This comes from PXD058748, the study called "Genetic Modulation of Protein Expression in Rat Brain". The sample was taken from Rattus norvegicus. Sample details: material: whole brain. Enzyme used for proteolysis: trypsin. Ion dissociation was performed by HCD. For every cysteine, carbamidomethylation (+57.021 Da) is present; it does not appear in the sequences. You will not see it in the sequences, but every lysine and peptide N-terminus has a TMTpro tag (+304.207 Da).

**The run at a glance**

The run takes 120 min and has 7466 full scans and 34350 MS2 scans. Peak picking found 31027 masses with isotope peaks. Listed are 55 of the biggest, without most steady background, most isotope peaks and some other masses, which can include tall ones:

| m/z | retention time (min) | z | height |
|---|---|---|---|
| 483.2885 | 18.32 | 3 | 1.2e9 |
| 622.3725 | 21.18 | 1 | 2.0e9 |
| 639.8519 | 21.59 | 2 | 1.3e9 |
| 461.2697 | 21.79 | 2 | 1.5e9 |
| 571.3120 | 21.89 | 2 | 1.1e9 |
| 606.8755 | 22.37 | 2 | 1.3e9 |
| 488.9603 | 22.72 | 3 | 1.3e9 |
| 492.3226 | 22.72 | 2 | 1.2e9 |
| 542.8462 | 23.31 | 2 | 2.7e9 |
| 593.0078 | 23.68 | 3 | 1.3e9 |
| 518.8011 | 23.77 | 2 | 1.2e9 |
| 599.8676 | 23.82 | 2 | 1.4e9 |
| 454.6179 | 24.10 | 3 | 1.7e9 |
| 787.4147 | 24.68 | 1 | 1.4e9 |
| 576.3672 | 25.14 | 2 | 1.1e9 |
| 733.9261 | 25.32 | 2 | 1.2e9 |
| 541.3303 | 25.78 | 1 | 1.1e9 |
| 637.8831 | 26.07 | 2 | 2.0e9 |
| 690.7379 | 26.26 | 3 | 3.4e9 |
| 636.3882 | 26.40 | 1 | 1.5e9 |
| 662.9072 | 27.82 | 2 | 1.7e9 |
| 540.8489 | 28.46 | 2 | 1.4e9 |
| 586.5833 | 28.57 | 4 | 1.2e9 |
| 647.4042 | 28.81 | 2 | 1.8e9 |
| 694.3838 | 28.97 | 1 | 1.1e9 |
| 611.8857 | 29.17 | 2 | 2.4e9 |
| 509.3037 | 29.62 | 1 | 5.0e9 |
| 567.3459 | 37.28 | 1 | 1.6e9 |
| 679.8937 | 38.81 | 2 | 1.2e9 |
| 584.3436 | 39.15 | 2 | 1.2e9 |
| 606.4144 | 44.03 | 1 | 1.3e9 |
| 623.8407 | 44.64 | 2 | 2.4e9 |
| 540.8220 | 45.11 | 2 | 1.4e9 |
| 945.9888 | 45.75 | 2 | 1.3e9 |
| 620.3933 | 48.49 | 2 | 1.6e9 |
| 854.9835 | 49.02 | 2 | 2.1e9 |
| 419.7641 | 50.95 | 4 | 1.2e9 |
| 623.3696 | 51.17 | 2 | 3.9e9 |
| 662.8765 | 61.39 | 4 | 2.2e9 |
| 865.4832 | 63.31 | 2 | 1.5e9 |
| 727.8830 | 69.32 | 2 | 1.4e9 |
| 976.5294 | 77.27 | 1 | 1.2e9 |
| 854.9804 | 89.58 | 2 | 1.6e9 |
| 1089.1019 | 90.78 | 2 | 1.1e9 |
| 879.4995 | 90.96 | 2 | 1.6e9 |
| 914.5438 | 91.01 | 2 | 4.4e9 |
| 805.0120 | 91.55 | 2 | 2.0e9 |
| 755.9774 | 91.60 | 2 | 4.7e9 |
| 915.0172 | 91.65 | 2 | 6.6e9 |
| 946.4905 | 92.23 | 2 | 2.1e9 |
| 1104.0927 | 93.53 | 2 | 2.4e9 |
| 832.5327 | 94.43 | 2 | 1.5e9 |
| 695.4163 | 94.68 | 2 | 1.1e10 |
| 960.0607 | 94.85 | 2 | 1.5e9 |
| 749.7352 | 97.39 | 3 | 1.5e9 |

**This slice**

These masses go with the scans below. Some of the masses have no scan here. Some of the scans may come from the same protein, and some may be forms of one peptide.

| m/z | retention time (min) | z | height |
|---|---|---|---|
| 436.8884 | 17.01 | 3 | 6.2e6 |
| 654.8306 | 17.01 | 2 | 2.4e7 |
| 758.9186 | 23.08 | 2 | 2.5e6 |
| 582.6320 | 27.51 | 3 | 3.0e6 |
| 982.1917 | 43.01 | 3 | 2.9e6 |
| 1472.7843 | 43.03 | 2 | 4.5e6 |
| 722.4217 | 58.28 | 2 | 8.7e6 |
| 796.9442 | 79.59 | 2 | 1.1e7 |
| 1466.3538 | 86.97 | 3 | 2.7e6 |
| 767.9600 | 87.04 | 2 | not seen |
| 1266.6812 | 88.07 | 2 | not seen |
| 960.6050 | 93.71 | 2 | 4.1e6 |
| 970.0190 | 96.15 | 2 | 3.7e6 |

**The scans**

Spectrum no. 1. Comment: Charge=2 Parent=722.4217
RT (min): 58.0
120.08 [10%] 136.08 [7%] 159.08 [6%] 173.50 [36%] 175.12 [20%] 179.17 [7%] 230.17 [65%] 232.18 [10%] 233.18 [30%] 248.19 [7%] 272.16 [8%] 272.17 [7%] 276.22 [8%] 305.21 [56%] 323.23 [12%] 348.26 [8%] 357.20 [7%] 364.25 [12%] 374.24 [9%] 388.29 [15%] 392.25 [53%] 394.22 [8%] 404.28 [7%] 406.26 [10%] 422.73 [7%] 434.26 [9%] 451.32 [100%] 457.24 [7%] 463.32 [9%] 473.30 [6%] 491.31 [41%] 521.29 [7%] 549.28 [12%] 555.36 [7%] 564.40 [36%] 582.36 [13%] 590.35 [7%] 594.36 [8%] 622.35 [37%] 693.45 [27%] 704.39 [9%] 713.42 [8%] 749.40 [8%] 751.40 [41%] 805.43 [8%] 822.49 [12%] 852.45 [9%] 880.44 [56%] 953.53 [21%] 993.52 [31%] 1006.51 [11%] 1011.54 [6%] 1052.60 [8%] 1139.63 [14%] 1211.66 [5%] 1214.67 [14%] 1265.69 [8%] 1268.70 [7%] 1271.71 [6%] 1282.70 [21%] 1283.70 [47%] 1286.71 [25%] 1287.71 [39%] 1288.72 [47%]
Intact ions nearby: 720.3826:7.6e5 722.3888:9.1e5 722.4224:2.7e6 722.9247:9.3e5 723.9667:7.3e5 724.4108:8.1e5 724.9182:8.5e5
Putative IDs:
* SVMEELK | 99%
Source protein: Protein mago nashi homolog (Magoh, Q27W02)
Identified fragments: 305.21 (tag ion) | 364.25 (a1) | 392.25 (b1) | 451.32 (y1) | 463.32 (a2) | 473.30 (b2-18) | 491.31 (b2) | 564.40 (y2) | 594.36 (a3) | 622.35 (b3) | 693.45 (y3) | 713.42 (parent-18(2+)) | 751.40 (b4) | 822.49 (y4) | 852.45 (a5) | 880.44 (b5) | 953.53 (y5) | 993.52 (b6) | 1052.60 (y6)

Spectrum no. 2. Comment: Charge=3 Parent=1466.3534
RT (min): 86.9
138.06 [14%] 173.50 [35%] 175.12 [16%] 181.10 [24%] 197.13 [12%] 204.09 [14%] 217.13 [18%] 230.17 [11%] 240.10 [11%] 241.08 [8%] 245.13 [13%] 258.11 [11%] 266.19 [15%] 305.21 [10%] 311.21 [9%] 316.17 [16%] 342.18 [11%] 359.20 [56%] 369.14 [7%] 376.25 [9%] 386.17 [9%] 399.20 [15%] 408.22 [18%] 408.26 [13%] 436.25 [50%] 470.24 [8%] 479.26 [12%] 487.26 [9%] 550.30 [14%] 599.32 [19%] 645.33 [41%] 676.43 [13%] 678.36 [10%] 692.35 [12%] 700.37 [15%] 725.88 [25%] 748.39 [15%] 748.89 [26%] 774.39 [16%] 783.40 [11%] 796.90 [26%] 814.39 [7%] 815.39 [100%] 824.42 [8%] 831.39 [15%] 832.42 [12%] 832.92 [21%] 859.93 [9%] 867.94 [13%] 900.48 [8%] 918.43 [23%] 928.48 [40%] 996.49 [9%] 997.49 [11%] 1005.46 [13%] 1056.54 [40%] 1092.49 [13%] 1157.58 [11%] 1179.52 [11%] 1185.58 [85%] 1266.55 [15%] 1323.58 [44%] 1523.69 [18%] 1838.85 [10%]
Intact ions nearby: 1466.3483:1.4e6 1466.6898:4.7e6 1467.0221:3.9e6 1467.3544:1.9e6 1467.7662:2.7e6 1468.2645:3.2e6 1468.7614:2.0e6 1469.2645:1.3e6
Putative IDs:
* MYTDIQEPM[+15.9949]LNAAQEQFGGNPFATVGSSSSSGEGTQPSR | 99%
Source protein: Ubiquilin 2 (Ubqln2, D4AA63)
Identified fragments: 175.12 (y1) | 217.13 (internal-PF-28) | 240.10 (internal-QE-18) | 245.13 (internal-PF) | 258.11 (internal-QE) | 305.21 (tag ion) | 316.17 (internal-PFA) | 342.18 (y3-17) | 359.20 (y3) | 386.17 (internal-QEQ) | 408.26 (a1) | 436.25 (b1) | 470.24 (y4-17) | 487.26 (y4) | 599.32 (b2) | 645.33 (y6) | 700.37 (b3) | 815.39 (b4) | 831.39 (y8) | 900.48 (a5) | 918.43 (y9) | 928.48 (b5) | 1005.46 (y10) | 1056.54 (b6) | 1092.49 (y11) | 1157.58 (a7) | 1179.52 (y12) | 1185.58 (b7) | 1266.55 (y13) | 1323.58 (y14) | 1523.69 (y16) | 1838.85 (y19)

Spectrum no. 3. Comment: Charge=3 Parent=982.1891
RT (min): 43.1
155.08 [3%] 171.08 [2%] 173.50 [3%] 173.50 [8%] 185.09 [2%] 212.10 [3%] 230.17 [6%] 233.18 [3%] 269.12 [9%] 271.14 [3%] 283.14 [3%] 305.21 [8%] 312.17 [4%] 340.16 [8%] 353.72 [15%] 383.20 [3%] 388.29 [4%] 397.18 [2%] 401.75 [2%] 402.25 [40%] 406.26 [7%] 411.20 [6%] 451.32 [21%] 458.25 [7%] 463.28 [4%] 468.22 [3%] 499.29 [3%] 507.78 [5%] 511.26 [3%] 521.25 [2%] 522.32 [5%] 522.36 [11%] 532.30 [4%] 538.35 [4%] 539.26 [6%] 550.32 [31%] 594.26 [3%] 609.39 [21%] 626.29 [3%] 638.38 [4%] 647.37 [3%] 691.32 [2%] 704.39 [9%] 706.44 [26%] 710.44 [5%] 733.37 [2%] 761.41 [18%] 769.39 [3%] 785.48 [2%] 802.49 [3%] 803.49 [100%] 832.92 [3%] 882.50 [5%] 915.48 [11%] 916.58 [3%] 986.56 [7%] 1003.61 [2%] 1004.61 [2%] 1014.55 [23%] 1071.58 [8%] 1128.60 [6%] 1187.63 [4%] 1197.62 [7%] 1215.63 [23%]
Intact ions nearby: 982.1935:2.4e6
Putative IDs:
* TGSPGGPGVGGSPGGGAAGASTSLPPSAK | 99%
Source protein: Cytoplasmic dynein 1 light intermediate chain 1 (Dync1li1, Q9QXU8)
Identified fragments: 155.08 (internal-PG) | 185.09 (internal-SP) | 212.10 (internal-PGG) | 269.12 (internal-GGPG) | 271.14 (internal-GVGG) | 305.21 (tag ion) | 340.16 (internal-PGGGA) | 353.72 (y4(2+)) | 402.25 (y5(2+)) | 406.26 (b1) | 411.20 (internal-PGGGAA) | 451.32 (y1) | 463.28 (b2) | 522.32 (a3) | 522.36 (y2) | 532.30 (b3-18) | 550.32 (b3) | 609.39 (y3) | 647.37 (b4) | 704.39 (b5) | 706.44 (y4) | 761.41 (b6) | 785.48 (y5-18) | 803.49 (y5) | 915.48 (b8) | 916.58 (y6) | 986.56 (a9) | 1003.61 (y7) | 1004.61 (y7 M+1) | 1014.55 (b9) | 1071.58 (b10) | 1128.60 (b11) | 1187.63 (a12) | 1197.62 (b12-18) | 1215.63 (b12)

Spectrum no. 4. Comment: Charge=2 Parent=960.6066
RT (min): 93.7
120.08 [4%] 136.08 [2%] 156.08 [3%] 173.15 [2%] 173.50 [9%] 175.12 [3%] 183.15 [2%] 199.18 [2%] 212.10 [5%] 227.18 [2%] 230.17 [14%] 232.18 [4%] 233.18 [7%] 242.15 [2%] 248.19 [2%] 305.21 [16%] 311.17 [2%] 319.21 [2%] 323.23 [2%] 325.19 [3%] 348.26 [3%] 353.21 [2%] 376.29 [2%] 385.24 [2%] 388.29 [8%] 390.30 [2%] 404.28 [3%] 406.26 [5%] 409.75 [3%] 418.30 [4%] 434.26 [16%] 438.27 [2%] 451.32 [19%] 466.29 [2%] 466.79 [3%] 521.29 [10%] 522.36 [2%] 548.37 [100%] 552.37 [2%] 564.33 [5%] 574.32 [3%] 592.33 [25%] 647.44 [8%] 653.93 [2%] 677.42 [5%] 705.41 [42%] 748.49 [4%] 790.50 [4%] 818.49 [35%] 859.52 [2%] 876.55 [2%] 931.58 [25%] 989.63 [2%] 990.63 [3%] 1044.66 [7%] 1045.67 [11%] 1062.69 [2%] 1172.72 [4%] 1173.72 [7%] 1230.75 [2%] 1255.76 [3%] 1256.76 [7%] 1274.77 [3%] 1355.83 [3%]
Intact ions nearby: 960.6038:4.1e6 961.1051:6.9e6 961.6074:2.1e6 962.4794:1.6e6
Putative IDs:
* ESALILLQTVPK | 99%
Source protein: Proton-coupled zinc antiporter SLC30A1 (Slc30a1, Q62720)
Identified fragments: 199.18 (internal-LI-28) | 227.18 (internal-LI) | 242.15 (internal-LQ) | 305.21 (tag ion) | 385.24 (internal-SALI) | 406.26 (a1) | 434.26 (b1) | 451.32 (y1) | 521.29 (b2) | 548.37 (y2) | 564.33 (a3) | 574.32 (b3-18) | 592.33 (b3) | 647.44 (y3) | 677.42 (a4) | 705.41 (b4) | 748.49 (y4) | 790.50 (a5) | 818.49 (b5) | 859.52 (y5-17) | 876.55 (y5) | 931.58 (b6) | 989.63 (y6) | 1044.66 (b7) | 1172.72 (b8) | 1255.76 (b9-18)

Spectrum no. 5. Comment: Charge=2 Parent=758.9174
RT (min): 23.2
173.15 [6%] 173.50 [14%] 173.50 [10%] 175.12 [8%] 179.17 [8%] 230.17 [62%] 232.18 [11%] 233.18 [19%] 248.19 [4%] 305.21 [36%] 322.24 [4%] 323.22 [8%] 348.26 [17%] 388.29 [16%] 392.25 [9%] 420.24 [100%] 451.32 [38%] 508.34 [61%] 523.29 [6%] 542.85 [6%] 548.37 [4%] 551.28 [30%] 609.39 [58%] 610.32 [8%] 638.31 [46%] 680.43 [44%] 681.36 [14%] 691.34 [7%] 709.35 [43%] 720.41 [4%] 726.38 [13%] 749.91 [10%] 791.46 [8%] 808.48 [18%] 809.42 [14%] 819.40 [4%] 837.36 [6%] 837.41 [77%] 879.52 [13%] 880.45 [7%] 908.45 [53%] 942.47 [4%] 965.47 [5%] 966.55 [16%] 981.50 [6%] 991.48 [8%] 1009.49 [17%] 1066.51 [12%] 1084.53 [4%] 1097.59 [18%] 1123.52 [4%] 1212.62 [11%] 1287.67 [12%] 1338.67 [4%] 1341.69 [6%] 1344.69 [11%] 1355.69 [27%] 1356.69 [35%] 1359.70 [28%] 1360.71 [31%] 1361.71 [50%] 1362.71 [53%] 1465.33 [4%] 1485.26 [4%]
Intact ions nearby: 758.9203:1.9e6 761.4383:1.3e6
Putative IDs:
* DMSAQATGK | 99%
Source protein: Alanine--tRNA ligase, cytoplasmic (Aars1, P50475)
Identified fragments: 305.21 (tag ion) | 392.25 (a1) | 420.24 (b1) | 451.32 (y1) | 508.34 (y2) | 523.29 (a2) | 551.28 (b2) | 609.39 (y3) | 610.32 (a3) | 638.31 (b3) | 680.43 (y4) | 681.36 (a4) | 691.34 (b4-18) | 709.35 (b4) | 749.91 (parent-18(2+)) | 791.46 (y5-17) | 808.48 (y5) | 809.42 (a5) | 819.40 (b5-18) | 837.41 (b5) | 879.52 (y6) | 880.45 (a6) | 908.45 (b6) | 966.55 (y7) | 981.50 (a7) | 991.48 (b7-18) | 1009.49 (b7) | 1066.51 (b8) | 1097.59 (y8)

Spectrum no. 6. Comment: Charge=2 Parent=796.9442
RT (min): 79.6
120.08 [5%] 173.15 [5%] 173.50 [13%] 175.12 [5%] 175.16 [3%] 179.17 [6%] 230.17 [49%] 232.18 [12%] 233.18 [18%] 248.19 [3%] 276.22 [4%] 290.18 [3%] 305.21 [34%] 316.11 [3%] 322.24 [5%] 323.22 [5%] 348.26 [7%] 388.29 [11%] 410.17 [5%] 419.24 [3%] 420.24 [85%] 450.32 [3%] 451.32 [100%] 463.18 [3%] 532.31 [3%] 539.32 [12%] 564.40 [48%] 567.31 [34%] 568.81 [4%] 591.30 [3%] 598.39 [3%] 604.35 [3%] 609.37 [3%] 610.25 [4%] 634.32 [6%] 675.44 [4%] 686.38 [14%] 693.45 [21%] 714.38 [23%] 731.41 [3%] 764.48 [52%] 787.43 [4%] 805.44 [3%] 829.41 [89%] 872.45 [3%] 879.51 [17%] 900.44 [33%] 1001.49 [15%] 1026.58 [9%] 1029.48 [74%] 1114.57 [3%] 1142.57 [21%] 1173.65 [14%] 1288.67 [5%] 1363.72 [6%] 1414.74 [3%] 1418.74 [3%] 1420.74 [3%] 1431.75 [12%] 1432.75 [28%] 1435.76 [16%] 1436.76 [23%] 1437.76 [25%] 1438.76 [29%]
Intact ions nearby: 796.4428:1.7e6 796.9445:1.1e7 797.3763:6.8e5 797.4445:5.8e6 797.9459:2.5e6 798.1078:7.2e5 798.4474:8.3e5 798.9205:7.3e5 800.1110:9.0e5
Putative IDs:
* DFFDAEIK | 99%
Source protein: Bifunctional glutamate/proline--tRNA ligase (Eprs1, A0A8I6GJ92)
Identified fragments: 120.08 (Imm-F) | 305.21 (tag ion) | 316.11 (internal-DAE) | 410.17 (internal-FFD) | 420.24 (b1) | 451.32 (y1) | 463.18 (internal-FDAE) | 539.32 (a2) | 564.40 (y2) | 567.31 (b2) | 675.44 (y3-18) | 686.38 (a3) | 693.45 (y3) | 714.38 (b3) | 764.48 (y4) | 829.41 (b4) | 872.45 (a5) | 879.51 (y5) | 900.44 (b5) | 1001.49 (a6) | 1026.58 (y6) | 1029.48 (b6) | 1114.57 (a7) | 1142.57 (b7) | 1173.65 (y7)

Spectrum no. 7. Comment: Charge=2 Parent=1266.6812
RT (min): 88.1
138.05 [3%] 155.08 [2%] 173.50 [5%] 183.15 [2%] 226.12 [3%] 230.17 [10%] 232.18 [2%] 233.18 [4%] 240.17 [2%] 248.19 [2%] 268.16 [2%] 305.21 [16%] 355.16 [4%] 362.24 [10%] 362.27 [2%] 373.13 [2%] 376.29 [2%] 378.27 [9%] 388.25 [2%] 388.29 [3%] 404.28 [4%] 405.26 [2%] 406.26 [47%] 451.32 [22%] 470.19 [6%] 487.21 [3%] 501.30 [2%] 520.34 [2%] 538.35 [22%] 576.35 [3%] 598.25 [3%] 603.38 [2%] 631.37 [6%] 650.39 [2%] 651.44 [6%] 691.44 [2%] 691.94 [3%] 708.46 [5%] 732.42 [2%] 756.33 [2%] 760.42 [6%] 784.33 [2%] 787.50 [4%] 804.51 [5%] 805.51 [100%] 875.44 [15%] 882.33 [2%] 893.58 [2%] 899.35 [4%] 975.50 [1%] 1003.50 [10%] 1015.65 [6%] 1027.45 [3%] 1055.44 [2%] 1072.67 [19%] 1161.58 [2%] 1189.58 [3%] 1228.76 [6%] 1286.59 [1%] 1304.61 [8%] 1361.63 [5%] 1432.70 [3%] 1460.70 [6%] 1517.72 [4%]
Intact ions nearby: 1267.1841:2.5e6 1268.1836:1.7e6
Putative IDs:
* TPQEDQWDGVGPIPGLSK | 99%
Source protein: Plakophilin 4 (Pkp4, F1M2K6)
Identified fragments: 155.08 (internal-GP) | 226.12 (internal-PQ) | 268.16 (internal-GPI) | 305.21 (tag ion) | 355.16 (internal-PQE) | 373.13 (internal-QED) | 378.27 (a1) | 406.26 (b1) | 451.32 (y1) | 470.19 (internal-PQED) | 520.34 (y2-18) | 538.35 (y2) | 598.25 (internal-PQEDQ) | 603.38 (a3) | 631.37 (b3) | 651.44 (y3) | 708.46 (y4) | 732.42 (a4) | 760.42 (b4) | 784.33 (internal-PQEDQW) | 787.50 (y5-18) | 805.51 (y5) | 875.44 (b5) | 975.50 (a6) | 1003.50 (b6) | 1015.65 (y7) | 1072.67 (y8) | 1161.58 (a7) | 1189.58 (b7) | 1228.76 (y10) | 1286.59 (b8-18) | 1304.61 (b8) | 1361.63 (b9) | 1432.70 (a10) | 1460.70 (b10) | 1517.72 (b11)

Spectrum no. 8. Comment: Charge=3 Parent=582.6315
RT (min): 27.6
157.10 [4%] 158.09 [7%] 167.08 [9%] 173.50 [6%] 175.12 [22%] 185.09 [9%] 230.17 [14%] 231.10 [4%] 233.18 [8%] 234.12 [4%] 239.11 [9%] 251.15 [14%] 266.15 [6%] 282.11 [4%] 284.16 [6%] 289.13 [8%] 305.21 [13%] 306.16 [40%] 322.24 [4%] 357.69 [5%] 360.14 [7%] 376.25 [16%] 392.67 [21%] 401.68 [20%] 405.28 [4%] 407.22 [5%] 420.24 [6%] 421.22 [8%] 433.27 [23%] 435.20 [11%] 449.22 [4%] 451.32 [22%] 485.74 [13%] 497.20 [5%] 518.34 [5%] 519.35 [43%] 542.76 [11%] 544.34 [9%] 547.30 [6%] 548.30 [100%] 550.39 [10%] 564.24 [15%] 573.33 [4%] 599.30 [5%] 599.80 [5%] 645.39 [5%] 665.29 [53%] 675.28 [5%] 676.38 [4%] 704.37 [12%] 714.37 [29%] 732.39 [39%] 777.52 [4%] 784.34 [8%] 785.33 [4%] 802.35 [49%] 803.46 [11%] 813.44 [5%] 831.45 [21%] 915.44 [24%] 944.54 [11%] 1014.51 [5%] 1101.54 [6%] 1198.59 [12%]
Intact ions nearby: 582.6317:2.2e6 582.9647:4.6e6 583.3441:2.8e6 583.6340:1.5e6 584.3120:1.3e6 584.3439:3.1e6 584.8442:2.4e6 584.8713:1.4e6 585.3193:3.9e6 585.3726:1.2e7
Putative IDs:
* QDPSVLHTEEMR | 99%
Source protein: Hsc70-interacting protein (St13, P50503)
Identified fragments: 157.10 (internal-PS-28) | 158.09 (y1-17) | 167.08 (internal-PS-18) | 175.12 (y1) | 185.09 (internal-PS) | 231.10 (internal-TE) | 239.11 (internal-HT) | 251.15 (internal-LH) | 266.15 (internal-PSV-18) | 284.16 (internal-PSV) | 289.13 (y2-17) | 305.21 (tag ion) | 306.16 (y2) | 360.14 (internal-TEE) | 392.67 (y6-18(2+)) | 401.68 (y6(2+)) | 405.28 (a1) | 433.27 (b1) | 435.20 (y3) | 449.22 (y7-18(2+)) | 497.20 (internal-HTEE) | 542.76 (y9-17(2+)) | 548.30 (b2) | 564.24 (y4) | 599.80 (y10(2+)) | 665.29 (y5) | 714.37 (b4-18) | 732.39 (b4) | 784.34 (y6-18) | 785.33 (y6-17) | 802.35 (y6) | 803.46 (a5) | 813.44 (b5-18) | 831.45 (b5) | 915.44 (y7) | 944.54 (b6) | 1014.51 (y8) | 1101.54 (y9) | 1198.59 (y10)

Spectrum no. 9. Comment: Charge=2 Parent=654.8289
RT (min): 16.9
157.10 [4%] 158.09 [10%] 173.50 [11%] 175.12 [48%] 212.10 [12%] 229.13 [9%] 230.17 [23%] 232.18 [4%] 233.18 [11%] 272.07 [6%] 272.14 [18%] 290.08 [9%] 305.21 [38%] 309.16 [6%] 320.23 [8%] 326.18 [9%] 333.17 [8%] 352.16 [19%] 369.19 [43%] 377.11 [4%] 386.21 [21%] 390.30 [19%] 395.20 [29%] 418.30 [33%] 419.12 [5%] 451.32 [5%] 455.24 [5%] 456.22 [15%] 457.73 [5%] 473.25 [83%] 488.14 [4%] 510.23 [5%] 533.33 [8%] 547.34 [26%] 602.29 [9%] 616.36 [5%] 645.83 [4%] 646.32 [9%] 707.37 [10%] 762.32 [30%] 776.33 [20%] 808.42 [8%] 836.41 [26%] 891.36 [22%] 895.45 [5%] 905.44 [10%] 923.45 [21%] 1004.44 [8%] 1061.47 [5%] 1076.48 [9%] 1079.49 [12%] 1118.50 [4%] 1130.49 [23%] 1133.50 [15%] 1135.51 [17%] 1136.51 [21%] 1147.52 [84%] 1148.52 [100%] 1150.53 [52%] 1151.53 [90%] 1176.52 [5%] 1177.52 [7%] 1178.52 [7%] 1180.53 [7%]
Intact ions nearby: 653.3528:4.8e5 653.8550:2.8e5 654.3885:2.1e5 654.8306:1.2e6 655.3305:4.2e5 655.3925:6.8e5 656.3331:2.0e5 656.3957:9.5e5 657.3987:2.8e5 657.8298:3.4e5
Putative IDs:
* IECESPNR | 99%
Source protein: Phospholipid-transporting ATPase (Atp8a1, A6JDA0)
Identified fragments: 158.09 (y1-17) | 175.12 (y1) | 272.14 (y2-17) | 305.21 (tag ion) | 369.19 (y3-17) | 377.11 (internal-CES) | 386.21 (y3) | 390.30 (a1) | 418.30 (b1) | 419.12 (internal-ECE) | 455.24 (y4-18) | 456.22 (y4-17) | 473.25 (y4) | 547.34 (b2) | 602.29 (y5) | 645.83 (parent-18(2+)) | 646.32 (parent-17(2+)) | 707.37 (b3) | 762.32 (y6) | 808.42 (a4) | 836.41 (b4) | 891.36 (y7) | 895.45 (a5) | 905.44 (b5-18) | 923.45 (b5)

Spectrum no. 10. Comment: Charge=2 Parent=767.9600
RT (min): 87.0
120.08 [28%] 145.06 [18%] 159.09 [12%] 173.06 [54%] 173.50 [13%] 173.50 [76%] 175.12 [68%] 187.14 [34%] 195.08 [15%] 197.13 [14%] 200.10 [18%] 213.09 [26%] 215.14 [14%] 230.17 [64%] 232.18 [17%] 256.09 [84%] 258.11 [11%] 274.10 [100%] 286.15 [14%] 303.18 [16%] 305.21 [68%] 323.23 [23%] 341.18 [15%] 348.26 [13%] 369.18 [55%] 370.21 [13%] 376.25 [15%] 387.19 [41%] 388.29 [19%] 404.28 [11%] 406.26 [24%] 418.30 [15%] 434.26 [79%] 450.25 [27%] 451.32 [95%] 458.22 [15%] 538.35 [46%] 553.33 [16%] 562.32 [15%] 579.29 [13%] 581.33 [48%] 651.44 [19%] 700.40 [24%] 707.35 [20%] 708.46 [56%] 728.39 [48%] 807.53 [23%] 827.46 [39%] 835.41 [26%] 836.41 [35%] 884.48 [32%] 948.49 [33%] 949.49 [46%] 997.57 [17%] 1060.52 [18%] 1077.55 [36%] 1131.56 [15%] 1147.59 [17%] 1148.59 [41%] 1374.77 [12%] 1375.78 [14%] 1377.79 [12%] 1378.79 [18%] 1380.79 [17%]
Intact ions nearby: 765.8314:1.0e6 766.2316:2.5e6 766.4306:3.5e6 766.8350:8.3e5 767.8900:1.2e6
Putative IDs:
* EFFVGLSK | 99%
Source protein: N(G),N(G)-dimethylarginine dimethylaminohydrolase 1 (Ddah1, O08557) (or a close relative)
Identified fragments: 120.08 (Imm-F) | 305.21 (tag ion) | 406.26 (a1) | 434.26 (b1) | 451.32 (y1) | 538.35 (y2) | 553.33 (a2) | 581.33 (b2) | 651.44 (y3) | 700.40 (a3) | 708.46 (y4) | 728.39 (b3) | 807.53 (y5) | 827.46 (b4) | 884.48 (b5) | 997.57 (b6)

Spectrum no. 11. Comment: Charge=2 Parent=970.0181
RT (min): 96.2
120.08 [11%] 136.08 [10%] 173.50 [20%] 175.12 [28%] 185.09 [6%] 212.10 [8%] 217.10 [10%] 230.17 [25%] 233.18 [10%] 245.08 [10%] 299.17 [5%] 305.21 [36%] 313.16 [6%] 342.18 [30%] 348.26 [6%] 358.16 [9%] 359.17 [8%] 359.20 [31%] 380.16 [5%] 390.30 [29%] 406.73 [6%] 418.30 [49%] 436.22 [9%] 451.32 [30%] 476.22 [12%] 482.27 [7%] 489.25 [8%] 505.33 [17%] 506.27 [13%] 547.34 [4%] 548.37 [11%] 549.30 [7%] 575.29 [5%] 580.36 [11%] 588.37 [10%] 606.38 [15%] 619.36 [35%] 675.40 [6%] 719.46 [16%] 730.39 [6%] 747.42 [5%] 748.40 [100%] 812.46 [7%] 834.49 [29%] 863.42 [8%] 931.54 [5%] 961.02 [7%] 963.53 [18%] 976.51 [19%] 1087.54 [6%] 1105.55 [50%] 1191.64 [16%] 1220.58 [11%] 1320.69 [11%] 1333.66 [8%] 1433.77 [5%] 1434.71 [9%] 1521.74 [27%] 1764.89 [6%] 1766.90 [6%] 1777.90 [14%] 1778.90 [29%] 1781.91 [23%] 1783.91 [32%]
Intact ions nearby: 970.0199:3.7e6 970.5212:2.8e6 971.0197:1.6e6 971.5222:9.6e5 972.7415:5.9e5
Putative IDs:
* LSTIDELDELFPSR | 99%
Source protein: SLIT and NTRK-like family, member 4 (Slitrk4, A0A8I6AET5)
Identified fragments: 120.08 (Imm-F) | 175.12 (y1) | 185.09 (internal-PS) | 245.08 (internal-DE) | 305.21 (tag ion) | 342.18 (y3-17) | 358.16 (internal-IDE) | 359.20 (y3) | 390.30 (a1) | 418.30 (b1) | 489.25 (y4-17) | 505.33 (b2) | 506.27 (y4) | 588.37 (b3-18) | 606.38 (b3) | 619.36 (y5) | 719.46 (b4) | 730.39 (y6-18) | 748.40 (y6) | 834.49 (b5) | 863.42 (y7) | 961.02 (parent-18(2+)) | 963.53 (b6) | 976.51 (y8) | 1087.54 (y9-18) | 1105.55 (y9) | 1191.64 (b8) | 1220.58 (y10) | 1320.69 (b9) | 1333.66 (y11) | 1433.77 (b10) | 1434.71 (y12) | 1521.74 (y13)

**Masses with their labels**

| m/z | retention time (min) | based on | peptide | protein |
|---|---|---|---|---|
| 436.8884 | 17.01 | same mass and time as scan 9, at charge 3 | IECESPNR | Atp8a1 |
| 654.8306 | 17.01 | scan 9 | IECESPNR | Atp8a1 |
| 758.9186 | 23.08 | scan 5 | DMSAQATGK | Aars1 |
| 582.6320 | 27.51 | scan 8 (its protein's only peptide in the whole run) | QDPSVLHTEEMR | St13 (rests on one peptide) |
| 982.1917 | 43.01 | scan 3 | TGSPGGPGVGGSPGGGAAGASTSLPPSAK | Dync1li1 |
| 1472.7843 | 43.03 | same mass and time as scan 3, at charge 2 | TGSPGGPGVGGSPGGGAAGASTSLPPSAK | Dync1li1 |
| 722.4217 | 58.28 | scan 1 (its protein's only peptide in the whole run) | SVMEELK | Magoh (rests on one peptide) |
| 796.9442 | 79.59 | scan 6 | DFFDAEIK | Eprs1 |
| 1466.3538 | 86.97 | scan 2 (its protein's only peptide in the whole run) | MYTDIQEPM[+15.9949]LNAAQEQFGGNPFATVGSSSSSGEGTQPSR | Ubqln2 (rests on one peptide) |
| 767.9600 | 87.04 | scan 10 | EFFVGLSK | Ddah1 (or a close relative) |
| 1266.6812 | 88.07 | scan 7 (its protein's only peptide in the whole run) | TPQEDQWDGVGPIPGLSK | Pkp4 (rests on one peptide) |
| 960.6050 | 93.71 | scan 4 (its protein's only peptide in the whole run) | ESALILLQTVPK | Slc30a1 (rests on one peptide) |
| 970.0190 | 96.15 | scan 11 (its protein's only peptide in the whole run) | LSTIDELDELFPSR | Slitrk4 (rests on one peptide) |